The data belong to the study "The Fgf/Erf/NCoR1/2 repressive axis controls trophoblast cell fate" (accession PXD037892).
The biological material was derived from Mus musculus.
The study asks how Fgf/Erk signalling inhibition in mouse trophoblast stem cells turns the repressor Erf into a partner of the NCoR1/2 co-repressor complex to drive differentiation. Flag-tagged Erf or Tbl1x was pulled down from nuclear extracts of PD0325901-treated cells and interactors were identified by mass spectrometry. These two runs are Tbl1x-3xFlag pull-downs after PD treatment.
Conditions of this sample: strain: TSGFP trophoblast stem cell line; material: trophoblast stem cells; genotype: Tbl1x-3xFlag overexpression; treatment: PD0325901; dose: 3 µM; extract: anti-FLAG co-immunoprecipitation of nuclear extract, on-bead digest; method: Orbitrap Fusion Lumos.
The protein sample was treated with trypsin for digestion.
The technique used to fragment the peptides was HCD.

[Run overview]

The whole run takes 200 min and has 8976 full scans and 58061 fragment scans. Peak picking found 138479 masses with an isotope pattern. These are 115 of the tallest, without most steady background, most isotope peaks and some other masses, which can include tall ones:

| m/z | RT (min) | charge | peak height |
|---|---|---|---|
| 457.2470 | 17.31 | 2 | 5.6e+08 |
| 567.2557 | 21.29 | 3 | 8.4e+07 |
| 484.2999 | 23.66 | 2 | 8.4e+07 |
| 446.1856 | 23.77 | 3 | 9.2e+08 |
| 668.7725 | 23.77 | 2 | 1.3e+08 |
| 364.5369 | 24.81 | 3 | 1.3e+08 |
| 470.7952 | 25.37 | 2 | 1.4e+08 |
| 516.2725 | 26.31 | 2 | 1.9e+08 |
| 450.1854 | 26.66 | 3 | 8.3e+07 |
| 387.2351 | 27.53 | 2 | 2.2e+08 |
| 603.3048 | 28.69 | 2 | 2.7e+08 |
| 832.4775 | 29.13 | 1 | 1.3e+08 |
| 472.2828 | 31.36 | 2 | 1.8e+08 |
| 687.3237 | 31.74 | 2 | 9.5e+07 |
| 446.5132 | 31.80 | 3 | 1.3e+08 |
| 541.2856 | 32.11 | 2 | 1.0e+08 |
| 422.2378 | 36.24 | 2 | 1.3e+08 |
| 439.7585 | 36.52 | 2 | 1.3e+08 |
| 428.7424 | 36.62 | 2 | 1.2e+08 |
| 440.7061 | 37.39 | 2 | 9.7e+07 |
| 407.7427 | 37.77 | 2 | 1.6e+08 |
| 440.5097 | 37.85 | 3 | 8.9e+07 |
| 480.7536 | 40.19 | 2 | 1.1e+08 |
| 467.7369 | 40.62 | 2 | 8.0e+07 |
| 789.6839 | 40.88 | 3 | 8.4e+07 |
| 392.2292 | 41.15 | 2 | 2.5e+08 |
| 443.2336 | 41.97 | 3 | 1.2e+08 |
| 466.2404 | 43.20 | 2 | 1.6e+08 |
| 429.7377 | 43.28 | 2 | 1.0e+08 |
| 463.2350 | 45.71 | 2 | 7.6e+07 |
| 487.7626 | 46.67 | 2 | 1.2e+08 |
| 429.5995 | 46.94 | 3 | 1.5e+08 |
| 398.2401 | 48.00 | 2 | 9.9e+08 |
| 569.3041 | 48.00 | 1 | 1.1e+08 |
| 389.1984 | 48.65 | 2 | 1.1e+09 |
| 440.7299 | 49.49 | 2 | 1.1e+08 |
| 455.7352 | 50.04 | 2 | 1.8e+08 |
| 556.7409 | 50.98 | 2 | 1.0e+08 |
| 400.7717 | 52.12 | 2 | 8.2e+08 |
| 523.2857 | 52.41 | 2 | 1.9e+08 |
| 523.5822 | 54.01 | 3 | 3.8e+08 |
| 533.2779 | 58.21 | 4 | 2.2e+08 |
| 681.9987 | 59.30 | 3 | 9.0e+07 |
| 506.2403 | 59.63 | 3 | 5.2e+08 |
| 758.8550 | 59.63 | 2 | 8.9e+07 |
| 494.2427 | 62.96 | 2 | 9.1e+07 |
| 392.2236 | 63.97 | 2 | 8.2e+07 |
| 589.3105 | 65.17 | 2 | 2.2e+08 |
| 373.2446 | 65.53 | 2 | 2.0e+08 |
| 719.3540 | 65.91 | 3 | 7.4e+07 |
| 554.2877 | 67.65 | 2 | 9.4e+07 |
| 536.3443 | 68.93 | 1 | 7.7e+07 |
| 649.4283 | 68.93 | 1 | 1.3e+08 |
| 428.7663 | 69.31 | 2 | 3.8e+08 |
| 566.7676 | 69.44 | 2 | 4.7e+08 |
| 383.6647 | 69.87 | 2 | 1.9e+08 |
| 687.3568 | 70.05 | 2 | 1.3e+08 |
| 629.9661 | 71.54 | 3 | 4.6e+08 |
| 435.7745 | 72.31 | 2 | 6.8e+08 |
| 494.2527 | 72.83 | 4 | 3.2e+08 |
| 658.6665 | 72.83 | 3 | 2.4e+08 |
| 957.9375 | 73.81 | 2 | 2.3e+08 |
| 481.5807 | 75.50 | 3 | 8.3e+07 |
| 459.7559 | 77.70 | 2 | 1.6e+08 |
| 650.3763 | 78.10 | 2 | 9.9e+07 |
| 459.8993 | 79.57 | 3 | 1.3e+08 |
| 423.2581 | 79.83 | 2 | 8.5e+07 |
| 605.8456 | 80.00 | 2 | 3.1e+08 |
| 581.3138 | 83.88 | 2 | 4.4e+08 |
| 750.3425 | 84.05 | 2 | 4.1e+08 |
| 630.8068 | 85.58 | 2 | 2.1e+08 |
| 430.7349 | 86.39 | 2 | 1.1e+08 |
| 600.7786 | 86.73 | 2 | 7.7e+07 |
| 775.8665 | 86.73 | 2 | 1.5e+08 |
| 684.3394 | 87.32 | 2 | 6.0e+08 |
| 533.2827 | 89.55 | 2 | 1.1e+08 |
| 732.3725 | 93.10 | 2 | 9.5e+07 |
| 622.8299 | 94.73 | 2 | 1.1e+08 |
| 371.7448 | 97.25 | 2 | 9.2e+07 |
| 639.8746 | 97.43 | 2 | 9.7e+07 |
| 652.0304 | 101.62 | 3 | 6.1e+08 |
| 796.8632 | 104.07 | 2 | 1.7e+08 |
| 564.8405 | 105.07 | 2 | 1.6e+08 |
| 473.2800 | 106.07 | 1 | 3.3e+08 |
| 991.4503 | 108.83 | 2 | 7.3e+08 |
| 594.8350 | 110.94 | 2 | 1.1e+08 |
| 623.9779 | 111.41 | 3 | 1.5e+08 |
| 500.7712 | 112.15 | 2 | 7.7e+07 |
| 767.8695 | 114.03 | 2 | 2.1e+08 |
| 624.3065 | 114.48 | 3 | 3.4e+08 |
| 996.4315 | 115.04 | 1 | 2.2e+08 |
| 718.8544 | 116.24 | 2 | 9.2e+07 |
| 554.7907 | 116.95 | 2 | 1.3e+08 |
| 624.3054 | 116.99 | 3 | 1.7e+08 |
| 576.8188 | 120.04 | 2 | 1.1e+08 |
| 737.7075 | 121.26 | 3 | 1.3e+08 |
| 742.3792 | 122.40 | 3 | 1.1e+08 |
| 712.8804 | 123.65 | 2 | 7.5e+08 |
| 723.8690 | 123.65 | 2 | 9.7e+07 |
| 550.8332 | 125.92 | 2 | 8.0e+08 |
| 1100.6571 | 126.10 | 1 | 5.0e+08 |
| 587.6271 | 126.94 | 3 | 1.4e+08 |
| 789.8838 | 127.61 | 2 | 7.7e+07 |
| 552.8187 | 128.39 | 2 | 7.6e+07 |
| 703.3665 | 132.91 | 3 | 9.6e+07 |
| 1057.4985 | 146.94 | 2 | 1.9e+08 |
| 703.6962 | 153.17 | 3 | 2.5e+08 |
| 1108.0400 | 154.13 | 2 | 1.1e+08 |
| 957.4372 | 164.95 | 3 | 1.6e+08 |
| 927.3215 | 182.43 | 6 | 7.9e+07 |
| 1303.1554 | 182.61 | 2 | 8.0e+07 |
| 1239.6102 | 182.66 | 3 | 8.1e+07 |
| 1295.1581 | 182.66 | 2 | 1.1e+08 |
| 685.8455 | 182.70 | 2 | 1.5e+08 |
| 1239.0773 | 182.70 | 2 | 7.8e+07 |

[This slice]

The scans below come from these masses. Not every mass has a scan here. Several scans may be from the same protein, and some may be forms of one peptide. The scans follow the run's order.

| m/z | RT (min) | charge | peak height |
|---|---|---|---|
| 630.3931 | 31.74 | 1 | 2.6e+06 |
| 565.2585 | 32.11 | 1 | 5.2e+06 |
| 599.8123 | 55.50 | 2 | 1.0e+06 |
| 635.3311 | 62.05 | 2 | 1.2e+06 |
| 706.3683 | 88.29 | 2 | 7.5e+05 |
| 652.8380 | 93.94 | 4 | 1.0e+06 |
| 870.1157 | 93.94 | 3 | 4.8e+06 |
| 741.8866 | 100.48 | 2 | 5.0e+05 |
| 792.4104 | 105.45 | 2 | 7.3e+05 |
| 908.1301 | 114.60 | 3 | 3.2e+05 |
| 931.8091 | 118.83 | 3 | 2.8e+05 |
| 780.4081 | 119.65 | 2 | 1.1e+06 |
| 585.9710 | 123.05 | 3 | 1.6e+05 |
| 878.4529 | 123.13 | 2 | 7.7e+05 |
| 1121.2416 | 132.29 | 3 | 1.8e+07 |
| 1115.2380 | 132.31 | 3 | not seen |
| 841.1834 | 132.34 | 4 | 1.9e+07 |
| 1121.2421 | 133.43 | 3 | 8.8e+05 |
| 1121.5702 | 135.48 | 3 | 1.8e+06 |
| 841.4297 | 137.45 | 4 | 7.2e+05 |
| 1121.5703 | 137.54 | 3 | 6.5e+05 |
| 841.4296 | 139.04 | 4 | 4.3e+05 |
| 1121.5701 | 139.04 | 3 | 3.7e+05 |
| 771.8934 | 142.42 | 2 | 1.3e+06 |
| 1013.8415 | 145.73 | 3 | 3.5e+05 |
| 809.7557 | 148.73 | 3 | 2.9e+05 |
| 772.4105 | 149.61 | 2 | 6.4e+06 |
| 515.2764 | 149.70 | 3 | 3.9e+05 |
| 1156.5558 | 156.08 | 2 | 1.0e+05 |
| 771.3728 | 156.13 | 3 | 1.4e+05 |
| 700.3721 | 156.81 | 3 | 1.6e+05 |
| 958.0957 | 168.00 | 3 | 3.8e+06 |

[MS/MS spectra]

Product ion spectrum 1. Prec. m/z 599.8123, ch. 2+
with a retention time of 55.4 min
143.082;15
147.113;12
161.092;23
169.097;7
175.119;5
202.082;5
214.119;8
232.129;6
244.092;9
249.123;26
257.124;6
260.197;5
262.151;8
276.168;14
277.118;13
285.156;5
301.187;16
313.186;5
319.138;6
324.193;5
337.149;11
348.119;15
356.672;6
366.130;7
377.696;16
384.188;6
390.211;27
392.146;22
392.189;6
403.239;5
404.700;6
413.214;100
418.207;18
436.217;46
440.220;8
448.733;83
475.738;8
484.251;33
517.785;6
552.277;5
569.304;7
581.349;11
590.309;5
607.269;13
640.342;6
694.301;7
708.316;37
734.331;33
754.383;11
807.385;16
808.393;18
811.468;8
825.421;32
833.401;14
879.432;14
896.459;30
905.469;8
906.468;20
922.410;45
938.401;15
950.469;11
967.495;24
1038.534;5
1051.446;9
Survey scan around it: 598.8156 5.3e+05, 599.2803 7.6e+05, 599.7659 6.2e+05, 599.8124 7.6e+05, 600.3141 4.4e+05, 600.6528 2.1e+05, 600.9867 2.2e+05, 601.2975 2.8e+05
Proposed peptide: LAQQQANAAAAAA [near certain, 99%]
Source protein: F-box-like/WD repeat-containing protein TBL1X (Tbl1x, Q9QXE7)
Ions assigned: y2 (161.092), y3 (232.129), b3 (313.186), b5 (569.304), b6 (640.342), b7 (754.383), b8 (825.421), b9 (896.459), b10 (967.495), b11 (1038.534), y2-H2O (143.082), y3-H2O (214.119), y4-H2O (285.156), b5-NH3 (552.277), b8-NH3 (808.393), b9-NH3 (879.432), b10-NH3 (950.469)

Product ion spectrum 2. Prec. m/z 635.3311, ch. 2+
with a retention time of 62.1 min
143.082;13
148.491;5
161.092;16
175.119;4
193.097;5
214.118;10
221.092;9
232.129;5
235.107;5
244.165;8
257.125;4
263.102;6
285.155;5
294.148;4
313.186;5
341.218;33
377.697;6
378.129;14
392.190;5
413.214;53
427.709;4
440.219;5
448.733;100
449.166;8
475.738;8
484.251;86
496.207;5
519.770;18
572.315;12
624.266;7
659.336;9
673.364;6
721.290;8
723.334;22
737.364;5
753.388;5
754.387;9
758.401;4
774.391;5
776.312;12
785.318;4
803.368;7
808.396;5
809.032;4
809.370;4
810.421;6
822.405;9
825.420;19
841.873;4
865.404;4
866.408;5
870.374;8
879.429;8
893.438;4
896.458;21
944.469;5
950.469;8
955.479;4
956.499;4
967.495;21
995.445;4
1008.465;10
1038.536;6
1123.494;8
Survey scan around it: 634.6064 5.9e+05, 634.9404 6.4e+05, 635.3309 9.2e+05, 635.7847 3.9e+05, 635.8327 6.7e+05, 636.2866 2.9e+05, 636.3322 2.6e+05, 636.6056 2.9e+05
Against scan 1, this peptide measures about 71.04 Da heavier. Shared peaks include scan 1's b3, b7, b8, b9, b10, b11, y2 and y3.
Proposed peptide: LAQQQANAAAAAAA [near certain, 99%]
Source protein: F-box-like/WD repeat-containing protein TBL1X (Tbl1x, Q9QXE7)
Ions assigned: y2 (161.092), y3 (232.129), b3 (313.186), b7 (754.387), b8 (825.420), b9 (896.458), b10 (967.495), b11 (1038.536), y2-H2O (143.082), y3-H2O (214.118), y4-H2O (285.155), b7-NH3 (737.364), b8-NH3 (808.396), b9-NH3 (879.429), b10-NH3 (950.469)

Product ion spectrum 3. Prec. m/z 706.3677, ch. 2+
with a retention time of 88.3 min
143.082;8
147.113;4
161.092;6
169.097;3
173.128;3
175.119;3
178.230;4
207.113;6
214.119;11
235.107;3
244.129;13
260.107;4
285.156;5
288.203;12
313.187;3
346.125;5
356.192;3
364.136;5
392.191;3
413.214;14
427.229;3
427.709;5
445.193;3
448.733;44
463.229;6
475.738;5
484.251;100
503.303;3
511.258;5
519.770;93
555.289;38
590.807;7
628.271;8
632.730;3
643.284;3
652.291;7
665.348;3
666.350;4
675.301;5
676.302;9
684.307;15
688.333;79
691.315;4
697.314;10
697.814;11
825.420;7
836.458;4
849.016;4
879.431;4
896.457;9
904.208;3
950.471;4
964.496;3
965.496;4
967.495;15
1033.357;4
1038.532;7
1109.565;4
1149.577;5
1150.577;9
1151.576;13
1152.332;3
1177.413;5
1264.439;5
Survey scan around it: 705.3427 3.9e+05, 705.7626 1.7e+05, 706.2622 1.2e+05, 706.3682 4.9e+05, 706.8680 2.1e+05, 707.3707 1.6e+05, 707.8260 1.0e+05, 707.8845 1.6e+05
Compared with scan 2, this peptide measures about 142.07 Da heavier. The peaks in common include scan 2's b3, b8, b9, b10, b11 and y2.
Proposed peptide: LAQQQANAAAAAAAAA [very likely, 90%]
Source protein: F-box-like/WD repeat-containing protein TBL1X (Tbl1x, Q9QXE7)
Ions assigned: y2 (161.092), b3 (313.187), b8 (825.420), b9 (896.457), b10 (967.495), b11 (1038.532), b12 (1109.565), y2-H2O (143.082), y3-H2O (214.119), y4-H2O (285.156), b9-NH3 (879.431), b10-NH3 (950.471)

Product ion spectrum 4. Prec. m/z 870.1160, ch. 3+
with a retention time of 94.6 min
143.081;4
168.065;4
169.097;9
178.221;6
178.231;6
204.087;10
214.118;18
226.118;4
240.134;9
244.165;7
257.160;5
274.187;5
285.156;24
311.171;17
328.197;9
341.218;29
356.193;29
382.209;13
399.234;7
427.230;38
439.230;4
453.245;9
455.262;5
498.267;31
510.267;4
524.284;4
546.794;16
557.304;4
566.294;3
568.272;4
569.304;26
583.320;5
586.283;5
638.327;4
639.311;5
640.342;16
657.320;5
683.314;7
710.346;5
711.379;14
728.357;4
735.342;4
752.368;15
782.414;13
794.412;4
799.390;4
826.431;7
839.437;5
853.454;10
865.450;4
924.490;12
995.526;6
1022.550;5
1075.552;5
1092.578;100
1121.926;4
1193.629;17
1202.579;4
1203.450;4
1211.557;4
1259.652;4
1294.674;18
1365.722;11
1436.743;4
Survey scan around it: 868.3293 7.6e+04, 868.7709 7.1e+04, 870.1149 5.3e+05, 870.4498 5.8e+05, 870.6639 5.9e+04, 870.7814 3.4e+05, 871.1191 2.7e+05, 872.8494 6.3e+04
Proposed peptide: AAAAAAAAAATATSTAATTPAAAAQQNPPK [near certain, 99%]
Source protein: F-box-like/WD repeat-containing protein TBL1X (Tbl1x, Q9QXE7)
Ions assigned: y2 (244.165), y3 (341.218), y4 (455.262), y5 (583.320), y7 (782.414), y8 (853.454), y9 (924.490), y10 (995.526), y11 (1092.578), y11 2+ (546.794), y12 (1193.629), y13 (1294.674), y14 (1365.722), y15 (1436.743), b2 (143.081), b3 (214.118), b4 (285.156), b5 (356.193), b6 (427.230), b7 (498.267), b8 (569.304), b9 (640.342), b10 (711.379), y5-NH3 (566.294), y11-NH3 (1075.552), b11-H2O (794.412), b12-H2O (865.450), a4 (257.160), a5 (328.197), a6 (399.234), internal-PA (169.097), internal-PAA (240.134), internal-PAAA (311.171), internal-PAAAA (382.209), internal-PAAAAQ (510.267)

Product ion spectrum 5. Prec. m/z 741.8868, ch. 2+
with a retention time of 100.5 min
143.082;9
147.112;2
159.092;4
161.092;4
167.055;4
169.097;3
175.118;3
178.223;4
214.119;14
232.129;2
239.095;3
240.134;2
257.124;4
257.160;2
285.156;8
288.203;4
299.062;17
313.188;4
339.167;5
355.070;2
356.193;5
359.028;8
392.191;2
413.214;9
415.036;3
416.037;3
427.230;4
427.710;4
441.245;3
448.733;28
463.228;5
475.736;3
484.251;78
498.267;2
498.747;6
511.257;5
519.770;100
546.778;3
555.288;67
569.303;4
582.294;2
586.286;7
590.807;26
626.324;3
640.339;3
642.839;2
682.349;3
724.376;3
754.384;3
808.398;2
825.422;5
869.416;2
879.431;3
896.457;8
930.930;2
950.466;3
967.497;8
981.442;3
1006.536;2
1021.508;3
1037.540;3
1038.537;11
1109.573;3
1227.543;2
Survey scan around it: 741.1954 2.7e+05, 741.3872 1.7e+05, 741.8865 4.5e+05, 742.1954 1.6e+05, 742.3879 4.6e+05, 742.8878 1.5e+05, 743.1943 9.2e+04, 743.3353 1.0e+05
Relative to scan 3, the neutral mass is about 71.04 Da heavier. Shared peaks include scan 3's b3, b8, b9, b10, b11, b12 and y2.
Proposed peptide: LAQQQANAAAAAAAAAA [very likely, 90%]
Source protein: F-box-like/WD repeat-containing protein TBL1X (Tbl1x, Q9QXE7)
Ions assigned: y2 (161.092), y3 (232.129), b3 (313.188), b4 (441.245), b5 (569.303), b6 (640.339), b7 (754.384), b8 (825.422), b9 (896.457), b10 (967.497), b11 (1038.537), b12 (1109.573), y2-H2O (143.082), y3-H2O (214.119), y4-H2O (285.156), b8-NH3 (808.398), b9-NH3 (879.431), b10-NH3 (950.466), b11-NH3 (1021.508)

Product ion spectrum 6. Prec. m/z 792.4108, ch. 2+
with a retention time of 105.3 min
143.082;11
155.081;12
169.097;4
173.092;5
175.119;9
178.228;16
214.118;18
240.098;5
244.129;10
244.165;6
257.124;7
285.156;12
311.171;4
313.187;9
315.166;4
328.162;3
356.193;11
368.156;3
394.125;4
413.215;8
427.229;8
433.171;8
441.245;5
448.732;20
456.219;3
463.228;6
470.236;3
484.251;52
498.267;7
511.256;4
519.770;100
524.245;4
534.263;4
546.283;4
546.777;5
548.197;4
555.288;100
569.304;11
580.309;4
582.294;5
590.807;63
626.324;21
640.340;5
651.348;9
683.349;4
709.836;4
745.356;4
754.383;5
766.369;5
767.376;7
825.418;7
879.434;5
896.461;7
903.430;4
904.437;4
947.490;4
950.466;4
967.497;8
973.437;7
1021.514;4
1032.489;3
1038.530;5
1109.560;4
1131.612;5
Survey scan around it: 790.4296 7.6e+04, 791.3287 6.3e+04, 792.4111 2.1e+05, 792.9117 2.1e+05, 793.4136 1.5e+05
Relative to scan 5, this peptide measures about 101.05 Da heavier. Recurring here: scan 5's b5, b6, b7, b8, b9, b10, b11 and b12.
Proposed peptide: LAQQQANAAAAAAAAAAT [very likely, 90%]
Source protein: F-box-like/WD repeat-containing protein TBL1X (Tbl1x, Q9QXE7)
Ions assigned: y7 (546.283), b3 (313.187), b4 (441.245), b5 (569.304), b6 (640.340), b7 (754.383), b8 (825.418), b9 (896.461), b10 (967.497), b11 (1038.530), b12 (1109.560), y2-H2O (173.092), y3-H2O (244.129), y4-H2O (315.166), b9-NH3 (879.434), b10-NH3 (950.466), b11-NH3 (1021.514)

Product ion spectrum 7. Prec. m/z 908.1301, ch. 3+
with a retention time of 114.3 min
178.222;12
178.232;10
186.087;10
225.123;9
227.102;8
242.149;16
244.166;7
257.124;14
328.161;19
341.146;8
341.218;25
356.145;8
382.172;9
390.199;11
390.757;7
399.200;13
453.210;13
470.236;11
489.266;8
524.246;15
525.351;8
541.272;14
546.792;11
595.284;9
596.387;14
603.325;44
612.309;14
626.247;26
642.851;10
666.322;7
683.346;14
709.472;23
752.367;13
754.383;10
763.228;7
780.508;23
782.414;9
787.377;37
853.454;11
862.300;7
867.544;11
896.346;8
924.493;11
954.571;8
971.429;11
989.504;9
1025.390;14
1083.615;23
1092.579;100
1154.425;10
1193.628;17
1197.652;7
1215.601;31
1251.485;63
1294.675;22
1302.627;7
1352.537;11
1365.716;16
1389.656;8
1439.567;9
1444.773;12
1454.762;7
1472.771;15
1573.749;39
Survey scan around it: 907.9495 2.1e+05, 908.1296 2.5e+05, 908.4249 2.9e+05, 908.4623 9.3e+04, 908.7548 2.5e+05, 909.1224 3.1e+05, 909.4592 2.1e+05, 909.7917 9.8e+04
Against scan 4, the neutral mass is about 114.04 Da heavier. The peaks in common include that scan's y7, y8, y9, y11, y11 2+, y12, y13 and y14. Moved by the same mass: that scan's b2 to 257.124 (b3 here), b3 to 328.161 (b4 here), b4 to 399.200 (b5 here), b5 to 470.236 (b6 here), b6 to 541.272 (b7 here).
Proposed peptide: NAAAAAAAAAATATSTAATTPAAAAQQNPPK [near certain, 99%]
Source protein: F-box-like/WD repeat-containing protein TBL1X (Tbl1x, Q9QXE7)
Ions assigned: y2 (244.166), y3 (341.218), y7 (782.414), y8 (853.454), y9 (924.493), y11 (1092.579), y11 2+ (546.792), y12 (1193.628), y13 (1294.675), y14 (1365.716), b2 (186.087), b3 (257.124), b4 (328.161), b5 (399.200), b6 (470.236), b7 (541.272), b8 (612.309), b9 (683.346), b10 (754.383), b5-NH3 (382.172), b6-NH3 (453.210), b7-NH3 (524.246), b8-NH3 (595.284), b9-NH3 (666.322)

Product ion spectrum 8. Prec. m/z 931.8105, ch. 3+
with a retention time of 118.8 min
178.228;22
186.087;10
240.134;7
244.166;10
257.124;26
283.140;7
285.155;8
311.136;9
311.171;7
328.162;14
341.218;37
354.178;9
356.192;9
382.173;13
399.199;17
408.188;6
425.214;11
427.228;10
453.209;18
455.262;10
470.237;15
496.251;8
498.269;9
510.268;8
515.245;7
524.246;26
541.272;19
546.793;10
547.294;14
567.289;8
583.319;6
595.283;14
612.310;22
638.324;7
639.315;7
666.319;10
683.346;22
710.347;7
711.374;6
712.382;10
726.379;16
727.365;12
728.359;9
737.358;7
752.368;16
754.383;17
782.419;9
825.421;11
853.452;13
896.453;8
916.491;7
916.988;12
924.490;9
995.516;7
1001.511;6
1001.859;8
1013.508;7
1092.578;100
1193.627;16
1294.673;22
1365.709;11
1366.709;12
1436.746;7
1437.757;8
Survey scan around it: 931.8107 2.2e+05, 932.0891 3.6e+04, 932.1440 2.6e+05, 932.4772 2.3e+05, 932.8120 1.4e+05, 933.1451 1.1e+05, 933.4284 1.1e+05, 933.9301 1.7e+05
Relative to scan 7, this peptide measures about 71.04 Da heavier. The peaks in common include scan 7's y7, y8, y9, y11, y11 2+, y12, y13 and y14. Moved by the same mass: that scan's b2 to 257.124 (b3 here), b3 to 328.162 (b4 here), b4 to 399.199 (b5 here), b5 to 470.237 (b6 here), b6 to 541.272 (b7 here).
Proposed peptide: ANAAAAAAAAAATATSTAATTPAAAAQQNPPK [very likely, 90%]; alternatively NAAAAAAAAAAATATSTAATTPAAAAQQNPPK [long shot, 5%]
Source protein: F-box-like/WD repeat-containing protein TBL1X (Tbl1x, Q9QXE7)
Ions assigned for the first candidate: y2 (244.166), y3 (341.218), y4 (455.262), y5 (583.319), y6 (711.374), y6 2+ (356.192), y7 (782.419), y8 (853.452), y8 2+ (427.228), y9 (924.490), y10 2+ (498.269), y11 (1092.578), y11 2+ (546.793), y12 (1193.627), y13 (1294.673), y14 (1365.709), y15 (1436.746), b2 (186.087), b3 (257.124), b4 (328.162), b5 (399.199), b6 (470.237), b7 (541.272), b8 (612.310), b9 (683.346), b10 (754.383), b11 (825.421), b12 (896.453), b4-NH3 (311.136), b5-NH3 (382.173), b6-NH3 (453.209), b7-NH3 (524.246), b8-NH3 (595.283), b9-NH3 (666.319), b10-NH3 (737.358), internal-PAA (240.134), internal-AAAA (285.155), internal-PAAA (311.171), internal-PAAAAQ (510.268), y14 isotope (1366.709), y15 isotope (1437.757)

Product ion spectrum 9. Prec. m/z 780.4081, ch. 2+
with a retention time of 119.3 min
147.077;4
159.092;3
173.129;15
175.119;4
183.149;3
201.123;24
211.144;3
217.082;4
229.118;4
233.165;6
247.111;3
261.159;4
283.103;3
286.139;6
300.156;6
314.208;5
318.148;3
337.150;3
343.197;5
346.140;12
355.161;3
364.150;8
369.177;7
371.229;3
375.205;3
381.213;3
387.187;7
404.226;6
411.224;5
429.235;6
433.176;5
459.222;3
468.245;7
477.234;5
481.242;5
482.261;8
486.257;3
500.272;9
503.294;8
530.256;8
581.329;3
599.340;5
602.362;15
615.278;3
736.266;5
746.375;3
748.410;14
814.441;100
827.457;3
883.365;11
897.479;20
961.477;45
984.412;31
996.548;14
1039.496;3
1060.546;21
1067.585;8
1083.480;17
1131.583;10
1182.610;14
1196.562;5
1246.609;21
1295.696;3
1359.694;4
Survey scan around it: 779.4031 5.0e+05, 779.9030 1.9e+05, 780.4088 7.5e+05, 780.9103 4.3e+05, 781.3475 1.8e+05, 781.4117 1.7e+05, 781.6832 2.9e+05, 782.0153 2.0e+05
Proposed peptide: SLIDAVM[Oxidation]PDVVQTR [near certain, 99%]
Source protein: F-box-like/WD repeat-containing protein TBL1X (Tbl1x, Q9QXE7) (or a close relative)
Ions assigned: y1 (175.119), y3 (404.226), y4 (503.294), y5 (602.362), y7 (814.441), y8 (961.477), y8 2+ (481.242), y9 (1060.546), y10 (1131.583), y11 (1246.609), y12 (1359.694), b2 (201.123), b3 (314.208), b4 (429.235), b5 (500.272), b6 (599.340), b7 (746.375), y8-CH4SO (897.479), y9-CH4SO (996.548), y10-CH4SO (1067.585), y11-CH4SO (1182.610), y12-CH4SO (1295.696), b4-H2O (411.224), b5-H2O (482.261), b6-H2O (581.329), a2 (173.129), prec-CH4SO 2+ (748.410), internal-ID (229.118), internal-VM[Oxidation] (247.111), internal-DAV (286.139), internal-IDA (300.156), internal-AVM[Oxidation] (318.148), internal-DAVM[Oxidation] (433.176)

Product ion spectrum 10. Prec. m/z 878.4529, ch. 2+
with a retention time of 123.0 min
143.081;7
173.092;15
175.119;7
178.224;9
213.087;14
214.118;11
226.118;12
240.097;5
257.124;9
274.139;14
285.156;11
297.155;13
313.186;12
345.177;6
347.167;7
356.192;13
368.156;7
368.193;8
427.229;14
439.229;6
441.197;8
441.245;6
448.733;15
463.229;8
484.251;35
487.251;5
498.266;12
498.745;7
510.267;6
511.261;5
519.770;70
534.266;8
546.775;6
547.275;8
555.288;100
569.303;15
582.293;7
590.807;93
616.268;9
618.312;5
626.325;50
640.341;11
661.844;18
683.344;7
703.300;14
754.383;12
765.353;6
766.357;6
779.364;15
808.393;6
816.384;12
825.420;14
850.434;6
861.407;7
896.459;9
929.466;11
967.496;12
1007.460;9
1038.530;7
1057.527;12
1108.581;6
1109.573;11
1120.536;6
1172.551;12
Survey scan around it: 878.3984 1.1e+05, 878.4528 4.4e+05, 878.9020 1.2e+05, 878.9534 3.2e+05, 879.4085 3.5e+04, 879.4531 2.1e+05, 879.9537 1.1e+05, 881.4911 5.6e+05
Compared with scan 6, the neutral mass is about 172.08 Da heavier. Shared peaks include that scan's b5, b6, b7, b8, b9, b10, b11 and b12.
Proposed peptide: LAQQQANAAAAAAAAAATAT [near certain, 99%]
Source protein: F-box-like/WD repeat-containing protein TBL1X (Tbl1x, Q9QXE7)
Ions assigned: b3 (313.186), b4 (441.245), b5 (569.303), b6 (640.341), b7 (754.383), b8 (825.420), b9 (896.459), b10 (967.496), b11 (1038.530), b12 (1109.573), y2-H2O (173.092), y3-H2O (274.139), y4-H2O (345.177), y6-H2O (487.251), b8-NH3 (808.393)

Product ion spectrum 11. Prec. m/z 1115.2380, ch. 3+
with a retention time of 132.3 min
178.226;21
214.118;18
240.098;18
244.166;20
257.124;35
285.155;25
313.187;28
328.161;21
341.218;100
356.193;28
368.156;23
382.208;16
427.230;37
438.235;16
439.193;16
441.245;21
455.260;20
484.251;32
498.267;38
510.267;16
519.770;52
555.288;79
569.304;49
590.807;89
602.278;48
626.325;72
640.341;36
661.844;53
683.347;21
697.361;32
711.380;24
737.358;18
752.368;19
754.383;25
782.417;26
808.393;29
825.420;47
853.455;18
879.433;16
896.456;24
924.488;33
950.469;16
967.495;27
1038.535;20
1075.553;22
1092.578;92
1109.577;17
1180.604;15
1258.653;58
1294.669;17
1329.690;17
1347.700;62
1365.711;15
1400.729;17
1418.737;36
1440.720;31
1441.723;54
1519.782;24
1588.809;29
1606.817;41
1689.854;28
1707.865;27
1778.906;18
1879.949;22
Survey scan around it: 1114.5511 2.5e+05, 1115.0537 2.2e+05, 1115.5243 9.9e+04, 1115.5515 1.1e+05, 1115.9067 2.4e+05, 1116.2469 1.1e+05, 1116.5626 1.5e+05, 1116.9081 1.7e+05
Proposed peptide: LAQQQANAAAAAAAAAATATSTAAT[Dehydrated]TPAAAAQQNPPK [long shot, 30%]; alternatively LAQQQANAAAAAAAAAATATSTAATT[Dehydrated]PAAAAQQNPPK [long shot, 30%]; alternatively LAQQQANAAAAAAAAAATATST[Dehydrated]AATTPAAAAQQNPPK [long shot, 5%]
Source protein: F-box-like/WD repeat-containing protein TBL1X (Tbl1x, Q9QXE7), if the peptide is right
Ions assigned for the first candidate: y2 (244.166), y3 (341.218), y4 (455.260), y6 (711.380), y6 2+ (356.193), y7 (782.417), y8 (853.455), y8 2+ (427.230), y9 (924.488), y10 2+ (498.267), y11 (1092.578), y14 (1347.700), y15 (1418.737), y16 (1519.782), y17 (1606.817), y18 (1707.865), y19 (1778.906), y20 (1879.949), b3 (313.187), b4 (441.245), b5 (569.304), b6 (640.341), b7 (754.383), b8 (825.420), b9 (896.456), b10 (967.495), b11 (1038.535), b12 (1109.577), b13 (1180.604), y4-NH3 (438.235), y11-NH3 (1075.553), y13-H2O (1258.653), y14-H2O (1329.690), y15-H2O (1400.729), y17-H2O (1588.809), y18-H2O (1689.854), b7-NH3 (737.358), b8-NH3 (808.393), b9-NH3 (879.433), b10-NH3 (950.469), internal-AAA (214.118), internal-QQ (257.124), internal-AAAA (285.155), internal-AQQ (328.161), internal-PAAAA (382.208), internal-PAAAAQ (510.267)

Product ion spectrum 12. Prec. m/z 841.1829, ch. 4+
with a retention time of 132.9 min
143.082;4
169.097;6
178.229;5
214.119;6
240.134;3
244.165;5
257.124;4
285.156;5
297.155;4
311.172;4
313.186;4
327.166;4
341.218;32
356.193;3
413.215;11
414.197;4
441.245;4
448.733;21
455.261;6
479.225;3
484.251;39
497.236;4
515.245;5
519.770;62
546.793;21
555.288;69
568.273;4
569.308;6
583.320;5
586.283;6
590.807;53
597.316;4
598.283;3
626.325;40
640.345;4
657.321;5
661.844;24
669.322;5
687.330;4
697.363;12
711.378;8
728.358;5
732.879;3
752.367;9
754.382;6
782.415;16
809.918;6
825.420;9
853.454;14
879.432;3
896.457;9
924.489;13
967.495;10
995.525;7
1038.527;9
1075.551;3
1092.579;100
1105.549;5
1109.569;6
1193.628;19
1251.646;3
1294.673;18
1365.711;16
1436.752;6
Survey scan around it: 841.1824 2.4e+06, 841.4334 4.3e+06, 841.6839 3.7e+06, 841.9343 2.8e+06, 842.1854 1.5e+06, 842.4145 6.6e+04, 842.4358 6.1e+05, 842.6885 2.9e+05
Relative to scan 8, the neutral mass is about 568.29 Da heavier. Recurring here: scan 8's y8, y9, y11, y11 2+, y12, y13, y14 and y15. Shifted by that mass: scan 8's b2 to 754.382 (b7 here), b3 to 825.420 (b8 here), b4 to 896.457 (b9 here), b5 to 967.495 (b10 here), b6 to 1038.527 (b11 here).
Proposed peptide: LAQQQANAAAAAAAAAATATSTAATTPAAAAQQNPPK [near certain, 99%]
Source protein: F-box-like/WD repeat-containing protein TBL1X (Tbl1x, Q9QXE7)
Ions assigned: y2 (244.165), y3 (341.218), y4 (455.261), y5 (583.320), y6 (711.378), y6 2+ (356.193), y7 (782.415), y8 (853.454), y9 (924.489), y10 (995.525), y11 (1092.579), y11 2+ (546.793), y12 (1193.628), y12 2+ (597.316), y13 (1294.673), y14 (1365.711), y15 (1436.752), b3 (313.186), b4 (441.245), b5 (569.308), b6 (640.345), b7 (754.382), b8 (825.420), b9 (896.457), b10 (967.495), b11 (1038.527), b12 (1109.569), b14 (1251.646), y11-NH3 (1075.551), b9-NH3 (879.432), internal-AA (143.082), internal-PA (169.097), internal-AAA (214.119), internal-PAA (240.134), internal-QQ (257.124), internal-AAAA (285.156), internal-PAAA (311.172)

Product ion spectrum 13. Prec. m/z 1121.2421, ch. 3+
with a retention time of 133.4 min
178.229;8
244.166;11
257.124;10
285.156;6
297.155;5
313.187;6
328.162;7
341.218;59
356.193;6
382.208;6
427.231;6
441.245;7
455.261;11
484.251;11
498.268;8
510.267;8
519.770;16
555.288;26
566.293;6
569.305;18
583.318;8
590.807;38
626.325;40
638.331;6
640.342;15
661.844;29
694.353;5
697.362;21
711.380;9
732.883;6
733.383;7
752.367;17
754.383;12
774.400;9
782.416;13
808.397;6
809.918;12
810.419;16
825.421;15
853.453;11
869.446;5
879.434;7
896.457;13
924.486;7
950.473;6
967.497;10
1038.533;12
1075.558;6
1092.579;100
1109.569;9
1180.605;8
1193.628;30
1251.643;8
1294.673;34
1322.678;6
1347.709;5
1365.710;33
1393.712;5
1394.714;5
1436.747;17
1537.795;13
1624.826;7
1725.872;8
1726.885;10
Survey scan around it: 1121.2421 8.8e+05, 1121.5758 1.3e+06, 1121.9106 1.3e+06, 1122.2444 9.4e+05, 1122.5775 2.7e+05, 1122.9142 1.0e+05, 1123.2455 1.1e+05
The same neutral mass as scan 12, in a different charge state. The peaks in common include that scan's y7, y8, y9, y11, y12, y13, y14 and y15.
Proposed peptide: LAQQQANAAAAAAAAAATATSTAATTPAAAAQQNPPK [near certain, 99%]
Source protein: F-box-like/WD repeat-containing protein TBL1X (Tbl1x, Q9QXE7)
Ions assigned: y2 (244.166), y3 (341.218), y4 (455.261), y5 (583.318), y6 (711.380), y6 2+ (356.193), y7 (782.416), y8 (853.453), y8 2+ (427.231), y9 (924.486), y10 2+ (498.268), y11 (1092.579), y12 (1193.628), y13 (1294.673), y14 (1365.710), y15 (1436.747), y16 (1537.795), y17 (1624.826), y18 (1725.872), b3 (313.187), b4 (441.245), b5 (569.305), b6 (640.342), b7 (754.383), b8 (825.421), b9 (896.457), b10 (967.497), b11 (1038.533), b12 (1109.569), b13 (1180.605), b14 (1251.643), b15 (1322.678), b16 (1393.712), y5-NH3 (566.293), y6-NH3 (694.353), y11-NH3 (1075.558), y14-H2O (1347.709), b8-NH3 (808.397), b9-NH3 (879.434), b10-NH3 (950.473), internal-QQ (257.124), internal-AAAA (285.156), internal-AQQ (328.162), internal-PAAAA (382.208), internal-PAAAAQ (510.267), b16 isotope (1394.714), y18 isotope (1726.885)

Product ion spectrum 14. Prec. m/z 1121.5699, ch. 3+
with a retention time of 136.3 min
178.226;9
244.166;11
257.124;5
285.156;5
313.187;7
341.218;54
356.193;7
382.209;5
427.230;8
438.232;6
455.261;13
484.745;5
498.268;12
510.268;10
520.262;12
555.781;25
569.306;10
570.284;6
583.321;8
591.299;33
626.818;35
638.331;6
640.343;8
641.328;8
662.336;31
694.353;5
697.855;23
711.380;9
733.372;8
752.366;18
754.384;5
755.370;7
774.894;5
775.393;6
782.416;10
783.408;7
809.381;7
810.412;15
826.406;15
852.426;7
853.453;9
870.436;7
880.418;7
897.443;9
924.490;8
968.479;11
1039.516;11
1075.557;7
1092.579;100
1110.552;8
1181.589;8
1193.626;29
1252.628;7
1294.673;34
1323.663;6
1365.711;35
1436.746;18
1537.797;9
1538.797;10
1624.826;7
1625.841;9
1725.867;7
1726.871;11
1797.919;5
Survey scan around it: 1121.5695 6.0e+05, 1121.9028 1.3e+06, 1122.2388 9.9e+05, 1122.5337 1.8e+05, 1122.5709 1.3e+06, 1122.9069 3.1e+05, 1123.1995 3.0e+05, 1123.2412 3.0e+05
Against scan 13, this peptide measures about 0.98 Da heavier. The peaks in common include that scan's y11, y12, y13, y14, y15, y16, y17 and y18. Moved by the same mass: scan 13's b7 to 755.370, b8 to 826.406, b9 to 897.443, b10 to 968.479, b11 to 1039.516.
Proposed peptide: LAQQQAN[Deamidated]AAAAAAAAAATATSTAATTPAAAAQQNPPK [toss-up, 55%]; alternatively LAQQQ[Deamidated]ANAAAAAAAAAATATSTAATTPAAAAQQNPPK [long shot, 20%]; alternatively LAQQ[Deamidated]QANAAAAAAAAAATATSTAATTPAAAAQQNPPK [long shot, 15%]
Source protein: F-box-like/WD repeat-containing protein TBL1X (Tbl1x, Q9QXE7)
Ions assigned for the first candidate: y2 (244.166), y3 (341.218), y4 (455.261), y5 (583.321), y6 (711.380), y6 2+ (356.193), y7 (782.416), y8 (853.453), y8 2+ (427.230), y9 (924.490), y10 2+ (498.268), y11 (1092.579), y12 (1193.626), y13 (1294.673), y14 (1365.711), y15 (1436.746), y16 (1537.797), y17 (1624.826), y18 (1725.867), b3 (313.187), b5 (569.306), b6 (640.343), b7 (755.370), b8 (826.406), b9 (897.443), b10 (968.479), b11 (1039.516), b12 (1110.552), b13 (1181.589), b14 (1252.628), b15 (1323.663), y4-NH3 (438.232), y6-NH3 (694.353), y11-NH3 (1075.557), b8-NH3 (809.381), b9-NH3 (880.418), internal-QQ (257.124), internal-AAAA (285.156), internal-PAAAA (382.209), internal-PAAAAQ (510.268), y16 isotope (1538.797), y17 isotope (1625.841), y18 isotope (1726.871)

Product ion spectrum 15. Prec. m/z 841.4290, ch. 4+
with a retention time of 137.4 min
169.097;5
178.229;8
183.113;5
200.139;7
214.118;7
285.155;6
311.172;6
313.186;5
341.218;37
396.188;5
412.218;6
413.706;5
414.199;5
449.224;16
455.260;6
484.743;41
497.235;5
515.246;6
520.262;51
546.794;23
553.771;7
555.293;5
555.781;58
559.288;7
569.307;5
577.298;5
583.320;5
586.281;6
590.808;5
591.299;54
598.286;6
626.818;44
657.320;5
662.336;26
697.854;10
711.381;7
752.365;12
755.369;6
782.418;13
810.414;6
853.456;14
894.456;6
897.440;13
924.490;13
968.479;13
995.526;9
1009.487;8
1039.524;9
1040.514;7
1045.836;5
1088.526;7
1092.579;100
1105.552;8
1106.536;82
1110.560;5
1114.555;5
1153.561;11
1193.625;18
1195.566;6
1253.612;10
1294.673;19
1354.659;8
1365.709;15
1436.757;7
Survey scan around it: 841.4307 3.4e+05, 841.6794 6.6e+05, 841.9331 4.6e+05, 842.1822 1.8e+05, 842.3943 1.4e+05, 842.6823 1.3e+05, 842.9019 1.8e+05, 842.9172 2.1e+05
Compared with scan 13, the neutral mass is about 0.98 Da heavier. Shared peaks include scan 13's y7, y8, y9, y11, y12, y13, y14 and y15. Moved by the same mass: scan 13's b7 to 755.369, b9 to 897.440, b10 to 968.479, b11 to 1039.524, b12 to 1110.560.
Proposed peptide: LAQQQAN[Deamidated]AAAAAAAAAATATSTAATTPAAAAQQNPPK [very likely, 90%]
Source protein: F-box-like/WD repeat-containing protein TBL1X (Tbl1x, Q9QXE7)
Ions assigned: y3 (341.218), y4 (455.260), y5 (583.320), y6 (711.381), y7 (782.418), y8 (853.456), y9 (924.490), y10 (995.526), y11 (1092.579), y11 2+ (546.794), y12 (1193.625), y13 (1294.673), y14 (1365.709), y15 (1436.757), b3 (313.186), b5 (569.307), b7 (755.369), b9 (897.440), b10 (968.479), b11 (1039.524), b12 (1110.560), internal-AAA (214.118), internal-AAAA (285.155), internal-PAAA (311.172)

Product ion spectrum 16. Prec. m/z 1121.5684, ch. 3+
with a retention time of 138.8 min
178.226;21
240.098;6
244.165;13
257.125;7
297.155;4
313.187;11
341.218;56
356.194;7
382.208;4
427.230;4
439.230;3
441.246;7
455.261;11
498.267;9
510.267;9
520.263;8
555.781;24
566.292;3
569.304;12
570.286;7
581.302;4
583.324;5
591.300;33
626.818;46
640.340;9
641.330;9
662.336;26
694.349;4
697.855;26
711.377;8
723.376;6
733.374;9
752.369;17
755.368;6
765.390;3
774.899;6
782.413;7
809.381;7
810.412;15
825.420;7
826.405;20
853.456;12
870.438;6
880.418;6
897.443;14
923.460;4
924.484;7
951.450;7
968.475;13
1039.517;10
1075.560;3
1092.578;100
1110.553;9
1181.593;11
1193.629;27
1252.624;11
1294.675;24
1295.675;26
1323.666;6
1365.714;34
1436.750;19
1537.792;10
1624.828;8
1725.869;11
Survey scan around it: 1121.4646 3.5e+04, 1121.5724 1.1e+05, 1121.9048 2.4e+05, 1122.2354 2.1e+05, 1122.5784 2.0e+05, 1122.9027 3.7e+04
Same neutral mass as scan 15, at another charge. The peaks in common include that scan's y7, y8, y9, y11, y12, y13, y14 and y15.
Proposed peptide: LAQQQAN[Deamidated]AAAAAAAAAATATSTAATTPAAAAQQNPPK [likely, 75%]; alternatively LAQQQ[Deamidated]ANAAAAAAAAAATATSTAATTPAAAAQQNPPK [long shot, 20%]
Source protein: F-box-like/WD repeat-containing protein TBL1X (Tbl1x, Q9QXE7)
Ions assigned for the first candidate: y2 (244.165), y3 (341.218), y4 (455.261), y5 (583.324), y6 (711.377), y6 2+ (356.194), y7 (782.413), y8 (853.456), y8 2+ (427.230), y9 (924.484), y10 2+ (498.267), y11 (1092.578), y12 (1193.629), y13 (1294.675), y14 (1365.714), y15 (1436.750), y16 (1537.792), y17 (1624.828), y18 (1725.869), b3 (313.187), b4 (441.246), b5 (569.304), b6 (640.340), b7 (755.368), b8 (826.405), b9 (897.443), b10 (968.475), b11 (1039.517), b12 (1110.553), b13 (1181.593), b14 (1252.624), b15 (1323.666), y5-NH3 (566.292), y6-NH3 (694.349), y7-NH3 (765.390), y11-NH3 (1075.560), y30-H2O 2+ (1295.675), b8-NH3 (809.381), b9-NH3 (880.418), b10-NH3 (951.450), internal-QQ (257.125), internal-PAAAA (382.208), internal-PAAAAQ (510.267)

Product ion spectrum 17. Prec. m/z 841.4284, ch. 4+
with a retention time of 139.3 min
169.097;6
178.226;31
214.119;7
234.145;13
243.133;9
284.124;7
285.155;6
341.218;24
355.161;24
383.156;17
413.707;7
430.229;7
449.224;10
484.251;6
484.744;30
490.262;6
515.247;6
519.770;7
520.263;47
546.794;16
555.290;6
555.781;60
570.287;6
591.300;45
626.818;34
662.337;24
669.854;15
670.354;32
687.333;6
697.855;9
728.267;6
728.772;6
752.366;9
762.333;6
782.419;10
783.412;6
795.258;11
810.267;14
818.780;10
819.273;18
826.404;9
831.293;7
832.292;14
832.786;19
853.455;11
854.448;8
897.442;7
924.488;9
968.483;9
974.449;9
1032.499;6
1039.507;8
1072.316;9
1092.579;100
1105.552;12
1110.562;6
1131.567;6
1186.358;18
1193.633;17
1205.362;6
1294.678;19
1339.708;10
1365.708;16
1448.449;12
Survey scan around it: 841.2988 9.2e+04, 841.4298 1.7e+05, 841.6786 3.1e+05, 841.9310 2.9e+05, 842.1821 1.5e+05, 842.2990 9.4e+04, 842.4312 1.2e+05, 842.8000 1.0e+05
Proposed peptide: LAQQQ[Deamidated]ANAAAAAAAAAATATSTAATTPAAAAQQNPPK [long shot, 30%]; alternatively LAQQ[Deamidated]QANAAAAAAAAAATATSTAATTPAAAAQQNPPK [long shot, 25%]; alternatively LAQ[Deamidated]QQANAAAAAAAAAATATSTAATTPAAAAQQNPPK [long shot, 20%]; alternatively LAQQQAN[Deamidated]AAAAAAAAAATATSTAATTPAAAAQQNPPK [long shot, 10%]
Source protein: F-box-like/WD repeat-containing protein TBL1X (Tbl1x, Q9QXE7)
Ions assigned for the first candidate: y3 (341.218), y7 (782.419), y8 (853.455), y9 (924.488), y11 (1092.579), y11 2+ (546.794), y12 (1193.633), y13 (1294.678), y14 (1365.708), b5 (570.287), b8 (826.404), b9 (897.442), b10 (968.483), b11 (1039.507), b12 (1110.562), y18-H2O 2+ (854.448), internal-AAA (214.119), internal-AAAA (285.155)

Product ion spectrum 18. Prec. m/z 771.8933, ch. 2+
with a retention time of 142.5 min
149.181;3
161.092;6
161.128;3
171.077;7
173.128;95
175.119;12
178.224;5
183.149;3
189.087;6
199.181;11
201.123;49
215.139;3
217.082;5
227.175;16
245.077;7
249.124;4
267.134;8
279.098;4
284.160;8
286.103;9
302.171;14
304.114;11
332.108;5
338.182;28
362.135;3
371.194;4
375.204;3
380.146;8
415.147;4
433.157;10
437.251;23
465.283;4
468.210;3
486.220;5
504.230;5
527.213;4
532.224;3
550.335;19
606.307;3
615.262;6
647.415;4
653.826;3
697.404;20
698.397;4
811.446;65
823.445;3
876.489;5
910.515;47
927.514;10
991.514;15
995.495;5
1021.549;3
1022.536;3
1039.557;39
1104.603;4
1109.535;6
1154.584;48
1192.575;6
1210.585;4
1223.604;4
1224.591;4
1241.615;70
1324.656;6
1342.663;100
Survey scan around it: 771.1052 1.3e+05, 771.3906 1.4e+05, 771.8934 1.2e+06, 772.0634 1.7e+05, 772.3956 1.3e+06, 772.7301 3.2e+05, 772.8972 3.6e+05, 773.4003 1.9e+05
Proposed peptide: SITSDEVNFLVYR [near certain, 99%]
Source protein: F-box-like/WD repeat-containing protein TBL1X (Tbl1x, Q9QXE7)
Ions assigned: y1 (175.119), y2 (338.182), y3 (437.251), y4 (550.335), y5 (697.404), y6 (811.446), y7 (910.515), y8 (1039.557), y9 (1154.584), y10 (1241.615), y11 (1342.663), b2 (201.123), b3 (302.171), b5 (504.230), y8-H2O (1021.549), y8-NH3 (1022.536), y10-H2O (1223.604), y10-NH3 (1224.591), y11-H2O (1324.656), b3-H2O (284.160), b4-H2O (371.194), b5-H2O (486.220), b6-H2O (615.262), a2 (173.128), internal-TS-CO (161.092), internal-TS-H2O (171.077), internal-TS (189.087), internal-IT (215.139), internal-DE-CO (217.082), internal-DE (245.077), internal-TSD-H2O (286.103), internal-TSD (304.114), internal-SDE (332.108), internal-NFL (375.204), internal-TSDE (433.157)

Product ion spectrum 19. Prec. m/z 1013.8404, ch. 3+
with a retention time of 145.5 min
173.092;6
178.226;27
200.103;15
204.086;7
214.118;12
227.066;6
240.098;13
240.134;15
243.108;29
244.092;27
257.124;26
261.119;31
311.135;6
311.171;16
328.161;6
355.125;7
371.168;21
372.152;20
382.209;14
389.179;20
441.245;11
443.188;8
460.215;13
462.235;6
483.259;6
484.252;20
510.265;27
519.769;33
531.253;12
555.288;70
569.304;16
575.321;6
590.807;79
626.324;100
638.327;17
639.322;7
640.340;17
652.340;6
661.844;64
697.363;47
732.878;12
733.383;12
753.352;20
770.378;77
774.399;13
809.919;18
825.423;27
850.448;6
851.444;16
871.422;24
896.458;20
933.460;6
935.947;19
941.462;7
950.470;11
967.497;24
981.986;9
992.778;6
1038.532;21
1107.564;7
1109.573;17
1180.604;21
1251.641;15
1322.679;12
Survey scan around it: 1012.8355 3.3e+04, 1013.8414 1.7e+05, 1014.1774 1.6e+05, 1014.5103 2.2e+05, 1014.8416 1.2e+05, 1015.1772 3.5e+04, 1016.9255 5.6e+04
Against scan 12, the neutral mass is about 322.20 Da lighter. Recurring here: scan 12's b5, b6, b8, b9, b10, b11, b12 and b14. Moved by the same mass: that scan's y5 to 261.119 (y2 here), y6 to 389.179 (y3 here), y7 to 460.215 (y4 here), y8 to 531.253 (y5 here), y11 to 770.378 (y8 here).
Proposed peptide: LAQQQANAAAAAAAAAATATSTAATTPAAAAQQN [near certain, 99%]
Source protein: F-box-like/WD repeat-containing protein TBL1X (Tbl1x, Q9QXE7)
Ions assigned: y2 (261.119), y3 (389.179), y4 (460.215), y5 (531.253), y8 (770.378), y9 (871.422), b4 (441.245), b5 (569.304), b6 (640.340), b8 (825.423), b9 (896.458), b10 (967.497), b11 (1038.532), b12 (1109.573), b13 (1180.604), b14 (1251.641), b15 (1322.679), y2-H2O (243.108), y2-NH3 (244.092), y3-H2O (371.168), y3-NH3 (372.152), y4-NH3 (443.188), y8-NH3 (753.352), b10-NH3 (950.470), internal-AAA (214.118), internal-PAA (240.134), internal-ANA (257.124), internal-PAAA (311.171), internal-AQQ (328.161), internal-PAAAA (382.209), internal-PAAAAQ (510.265)

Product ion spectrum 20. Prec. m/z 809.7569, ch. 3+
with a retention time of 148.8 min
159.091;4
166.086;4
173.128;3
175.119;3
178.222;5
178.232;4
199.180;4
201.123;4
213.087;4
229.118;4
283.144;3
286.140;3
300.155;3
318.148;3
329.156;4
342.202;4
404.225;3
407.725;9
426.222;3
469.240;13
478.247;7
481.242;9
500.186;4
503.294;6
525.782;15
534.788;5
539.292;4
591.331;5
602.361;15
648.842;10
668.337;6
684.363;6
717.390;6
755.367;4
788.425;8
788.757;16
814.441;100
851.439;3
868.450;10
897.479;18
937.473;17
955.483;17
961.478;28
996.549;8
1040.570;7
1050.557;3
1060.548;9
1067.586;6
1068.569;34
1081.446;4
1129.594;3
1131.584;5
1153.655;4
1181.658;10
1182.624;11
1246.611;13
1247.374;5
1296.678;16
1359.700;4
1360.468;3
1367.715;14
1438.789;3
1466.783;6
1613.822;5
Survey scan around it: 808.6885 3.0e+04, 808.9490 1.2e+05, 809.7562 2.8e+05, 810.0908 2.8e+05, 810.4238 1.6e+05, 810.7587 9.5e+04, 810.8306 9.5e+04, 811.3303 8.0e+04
Relative to scan 9, this peptide measures about 867.45 Da heavier. The peaks in common include that scan's y5, y7, y8, y8 2+, y9, y10, y11 and y12. Shifted by that mass: that scan's b2 to 1068.569 (b10 here), b3 to 1181.658 (b11 here), b4 to 1296.678 (b12 here), b5 to 1367.715 (b13 here), b6 to 1466.783 (b14 here).
Proposed peptide: DGRPIESLSLIDAVM[Oxidation]PDVVQTR [near certain, 99%]
Source protein: F-box-like/WD repeat-containing protein TBL1X (Tbl1x, Q9QXE7) (or a close relative)
Ions assigned: y1 (175.119), y3 (404.225), y4 (503.294), y5 (602.361), y6 (717.390), y7 (814.441), y7 2+ (407.725), y8 (961.478), y8 2+ (481.242), y9 (1060.548), y10 (1131.584), y11 (1246.611), y12 (1359.700), b3 (329.156), b5 (539.292), b6 (668.337), b7 (755.367), b8 (868.450), b9 (955.483), b9 2+ (478.247), b10 (1068.569), b10 2+ (534.788), b11 (1181.658), b11 2+ (591.331), b12 (1296.678), b12 2+ (648.842), b13 (1367.715), b13 2+ (684.363), b14 (1466.783), b15 (1613.822), y8-CH4SO (897.479), y9-CH4SO (996.549), y10-CH4SO (1067.586), b9-H2O (937.473), b9-H2O 2+ (469.240), b10-H2O (1050.557), b10-H2O 2+ (525.782), a10 (1040.570), a11 (1153.655), a14 (1438.789), prec-CH4SO 3+ (788.425), internal-SL-CO (173.128), internal-SL (201.123), internal-PD (213.087), internal-ID (229.118), internal-DAV (286.140), internal-IDA (300.155), internal-AVM[Oxidation] (318.148), internal-LID (342.202), prec-CH4SO 3+ isotope (788.757)

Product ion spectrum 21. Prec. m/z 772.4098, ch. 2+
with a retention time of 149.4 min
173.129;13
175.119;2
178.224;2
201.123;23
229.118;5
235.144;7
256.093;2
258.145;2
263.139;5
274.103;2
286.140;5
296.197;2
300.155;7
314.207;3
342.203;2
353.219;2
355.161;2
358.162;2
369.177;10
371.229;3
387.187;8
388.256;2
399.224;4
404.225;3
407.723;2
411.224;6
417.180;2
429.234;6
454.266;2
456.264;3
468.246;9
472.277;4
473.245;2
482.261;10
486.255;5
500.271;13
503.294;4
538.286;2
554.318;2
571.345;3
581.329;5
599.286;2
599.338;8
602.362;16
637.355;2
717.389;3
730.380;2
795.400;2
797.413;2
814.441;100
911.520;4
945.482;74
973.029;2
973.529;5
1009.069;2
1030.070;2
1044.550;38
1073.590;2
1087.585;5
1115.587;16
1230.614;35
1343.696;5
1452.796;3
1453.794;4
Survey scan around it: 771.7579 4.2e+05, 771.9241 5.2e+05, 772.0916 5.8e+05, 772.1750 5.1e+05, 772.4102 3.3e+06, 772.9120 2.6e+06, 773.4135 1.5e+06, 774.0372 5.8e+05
Compared with scan 9, this peptide measures about 16.00 Da lighter. The peaks in common include that scan's b4, b5, b6, y1, y3, y4, y5 and y7. Shifted by that mass, divided by the ion's charge: scan 9's b7 to 730.380, y8 to 945.482, y8 2+ to 473.245, y9 to 1044.550, y10 to 1115.587.
Proposed peptide: SLIDAVMPDVVQTR [near certain, 99%]
Source protein: F-box-like/WD repeat-containing protein TBL1X (Tbl1x, Q9QXE7) (or a close relative)
Ions assigned: y1 (175.119), y3 (404.225), y4 (503.294), y5 (602.362), y6 (717.389), y7 (814.441), y7 2+ (407.723), y8 (945.482), y8 2+ (473.245), y9 (1044.550), y10 (1115.587), y11 (1230.614), y12 (1343.696), b2 (201.123), b3 (314.207), b4 (429.234), b5 (500.271), b6 (599.338), b7 (730.380), y7-NH3 (797.413), b3-H2O (296.197), b4-H2O (411.224), b5-H2O (482.261), b6-H2O (581.329), a2 (173.129), a5 (472.277), a6 (571.345), internal-ID (229.118), internal-DAV (286.140), internal-IDA (300.155), internal-LID (342.203), internal-IDAV (399.224), internal-DAVM (417.180)

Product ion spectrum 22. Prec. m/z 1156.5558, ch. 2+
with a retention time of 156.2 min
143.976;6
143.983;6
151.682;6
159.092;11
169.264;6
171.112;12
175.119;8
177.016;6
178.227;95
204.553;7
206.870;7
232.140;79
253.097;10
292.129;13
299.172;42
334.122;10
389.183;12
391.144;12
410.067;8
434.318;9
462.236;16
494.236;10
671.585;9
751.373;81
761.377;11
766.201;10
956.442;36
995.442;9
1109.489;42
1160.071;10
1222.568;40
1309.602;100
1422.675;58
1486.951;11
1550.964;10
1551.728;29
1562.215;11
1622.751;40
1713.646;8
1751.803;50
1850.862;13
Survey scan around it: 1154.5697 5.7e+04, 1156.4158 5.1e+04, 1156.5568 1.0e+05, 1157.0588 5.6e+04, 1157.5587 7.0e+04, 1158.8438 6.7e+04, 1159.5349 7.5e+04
Proposed peptide: GLQYVEAEISINEDGTVFDGR [near certain, 99%]
Source protein: F-box-like/WD repeat-containing protein TBL1X (Tbl1x, Q9QXE7)
Ions assigned: y1 (175.119), y2 (232.140), y4 (494.236), y7 (751.373), y9 (995.442), y10 (1109.489), y11 (1222.568), y12 (1309.602), y13 (1422.675), y14 (1551.728), y15 (1622.751), y16 (1751.803), y17 (1850.862), b2 (171.112), b3 (299.172), b4 (462.236), b7 (761.377), internal-QY (292.129)

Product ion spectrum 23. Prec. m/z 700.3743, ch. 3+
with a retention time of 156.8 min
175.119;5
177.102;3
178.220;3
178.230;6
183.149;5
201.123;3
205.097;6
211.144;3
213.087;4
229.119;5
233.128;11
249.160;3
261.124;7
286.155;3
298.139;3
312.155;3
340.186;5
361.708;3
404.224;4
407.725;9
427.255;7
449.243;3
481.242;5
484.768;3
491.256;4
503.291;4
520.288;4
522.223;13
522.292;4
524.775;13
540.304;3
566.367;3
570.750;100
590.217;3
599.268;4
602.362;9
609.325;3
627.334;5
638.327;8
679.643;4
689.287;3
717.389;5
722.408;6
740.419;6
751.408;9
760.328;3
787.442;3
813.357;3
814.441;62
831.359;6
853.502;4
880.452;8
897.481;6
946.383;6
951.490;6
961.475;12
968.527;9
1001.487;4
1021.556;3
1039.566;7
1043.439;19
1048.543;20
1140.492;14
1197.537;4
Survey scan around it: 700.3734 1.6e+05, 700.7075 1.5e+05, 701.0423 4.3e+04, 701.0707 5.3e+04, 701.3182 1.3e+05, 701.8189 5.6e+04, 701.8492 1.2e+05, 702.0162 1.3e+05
Against scan 20, the neutral mass is about 328.15 Da lighter. Recurring here: that scan's y3, y4, y5, y6, y7, y7 2+, y8 and y8 2+. Moved by the same mass: scan 20's b5 to 211.144 (b2 here), b6 to 340.186 (b3 here), b8 to 540.304 (b5 here), b9 to 627.334 (b6 here), b10 to 740.419 (b7 here).
Proposed peptide: PIESLSLIDAVM[Oxidation]PDVVQTR [near certain, 99%]
Source protein: F-box-like/WD repeat-containing protein TBL1X (Tbl1x, Q9QXE7) (or a close relative)
Ions assigned: y1 (175.119), y3 (404.224), y4 (503.291), y5 (602.362), y6 (717.389), y7 (814.441), y7 2+ (407.725), y8 (961.475), y8 2+ (481.242), b2 (211.144), b3 (340.186), b5 (540.304), b6 (627.334), b7 (740.419), b8 (853.502), b9 (968.527), b10 (1039.566), y8-CH4SO (897.481), y8-CH4SO 2+ (449.243), b5-H2O (522.292), b6-H2O (609.325), b7-H2O (722.408), b10-H2O (1021.556), a2 (183.149), internal-PDV (312.155)

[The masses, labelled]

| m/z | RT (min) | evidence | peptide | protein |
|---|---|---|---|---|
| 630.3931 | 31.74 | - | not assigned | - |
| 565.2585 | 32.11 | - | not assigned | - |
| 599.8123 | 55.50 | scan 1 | LAQQQANAAAAAA | Tbl1x |
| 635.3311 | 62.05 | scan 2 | LAQQQANAAAAAAA | Tbl1x |
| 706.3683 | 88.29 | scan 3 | LAQQQANAAAAAAAAA | Tbl1x |
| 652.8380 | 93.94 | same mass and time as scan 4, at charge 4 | AAAAAAAAAATATSTAATTPAAAAQQNPPK | Tbl1x |
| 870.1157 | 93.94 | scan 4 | AAAAAAAAAATATSTAATTPAAAAQQNPPK | Tbl1x |
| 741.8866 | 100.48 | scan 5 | LAQQQANAAAAAAAAAA | Tbl1x |
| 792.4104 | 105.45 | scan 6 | LAQQQANAAAAAAAAAAT | Tbl1x |
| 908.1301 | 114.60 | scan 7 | NAAAAAAAAAATATSTAATTPAAAAQQNPPK | Tbl1x |
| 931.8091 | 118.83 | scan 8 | ANAAAAAAAAAATATSTAATTPAAAAQQNPPK | Tbl1x |
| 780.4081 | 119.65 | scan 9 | SLIDAVM[Oxidation]PDVVQTR | Tbl1x (or a close relative) |
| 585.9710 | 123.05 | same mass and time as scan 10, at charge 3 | LAQQQANAAAAAAAAAATAT | Tbl1x |
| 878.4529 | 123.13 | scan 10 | LAQQQANAAAAAAAAAATAT | Tbl1x |
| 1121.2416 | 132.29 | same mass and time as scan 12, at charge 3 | LAQQQANAAAAAAAAAATATSTAATTPAAAAQQNPPK | Tbl1x |
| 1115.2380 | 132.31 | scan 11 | LAQQQANAAAAAAAAAATATSTAAT[Dehydrated]TPAAAAQQNPPK (only a guess) | Tbl1x, if the peptide is right |
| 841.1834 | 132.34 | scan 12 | LAQQQANAAAAAAAAAATATSTAATTPAAAAQQNPPK | Tbl1x |
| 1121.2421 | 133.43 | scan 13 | LAQQQANAAAAAAAAAATATSTAATTPAAAAQQNPPK | Tbl1x |
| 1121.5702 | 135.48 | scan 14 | LAQQQAN[Deamidated]AAAAAAAAAATATSTAATTPAAAAQQNPPK (site uncertain) | Tbl1x |
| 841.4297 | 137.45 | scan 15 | LAQQQAN[Deamidated]AAAAAAAAAATATSTAATTPAAAAQQNPPK | Tbl1x |
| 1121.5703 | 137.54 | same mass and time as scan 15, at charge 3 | LAQQQAN[Deamidated]AAAAAAAAAATATSTAATTPAAAAQQNPPK | Tbl1x |
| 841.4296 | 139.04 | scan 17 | LAQQQ[Deamidated]ANAAAAAAAAAATATSTAATTPAAAAQQNPPK (site uncertain) | Tbl1x |
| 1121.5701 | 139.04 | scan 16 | LAQQQAN[Deamidated]AAAAAAAAAATATSTAATTPAAAAQQNPPK (site uncertain) | Tbl1x |
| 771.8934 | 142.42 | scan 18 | SITSDEVNFLVYR | Tbl1x |
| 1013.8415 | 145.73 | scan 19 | LAQQQANAAAAAAAAAATATSTAATTPAAAAQQN | Tbl1x |
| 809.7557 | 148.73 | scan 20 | DGRPIESLSLIDAVM[Oxidation]PDVVQTR | Tbl1x (or a close relative) |
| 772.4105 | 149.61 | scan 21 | SLIDAVMPDVVQTR | Tbl1x (or a close relative) |
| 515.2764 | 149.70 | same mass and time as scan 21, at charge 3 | SLIDAVMPDVVQTR | Tbl1x (or a close relative) |
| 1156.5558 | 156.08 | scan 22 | GLQYVEAEISINEDGTVFDGR | Tbl1x |
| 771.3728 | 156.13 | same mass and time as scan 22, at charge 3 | GLQYVEAEISINEDGTVFDGR | Tbl1x |
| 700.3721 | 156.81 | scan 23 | PIESLSLIDAVM[Oxidation]PDVVQTR | Tbl1x (or a close relative) |
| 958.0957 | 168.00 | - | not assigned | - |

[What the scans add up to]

- Scans 1, 2, 3, 4, 5, 6, 7, 8, 9, 10, 12, 13, 14, 15, 16, 17, 18, 19, 20, 21, 22 and 23: 16 peptides of F-box-like/WD repeat-containing protein TBL1X (Tbl1x, Q9QXE7). These scans cover residues 2-14, 56-95 and 103-139 of its 527 residues. 3 of the peptides could also come from a close relative. Scan 11 may belong here too.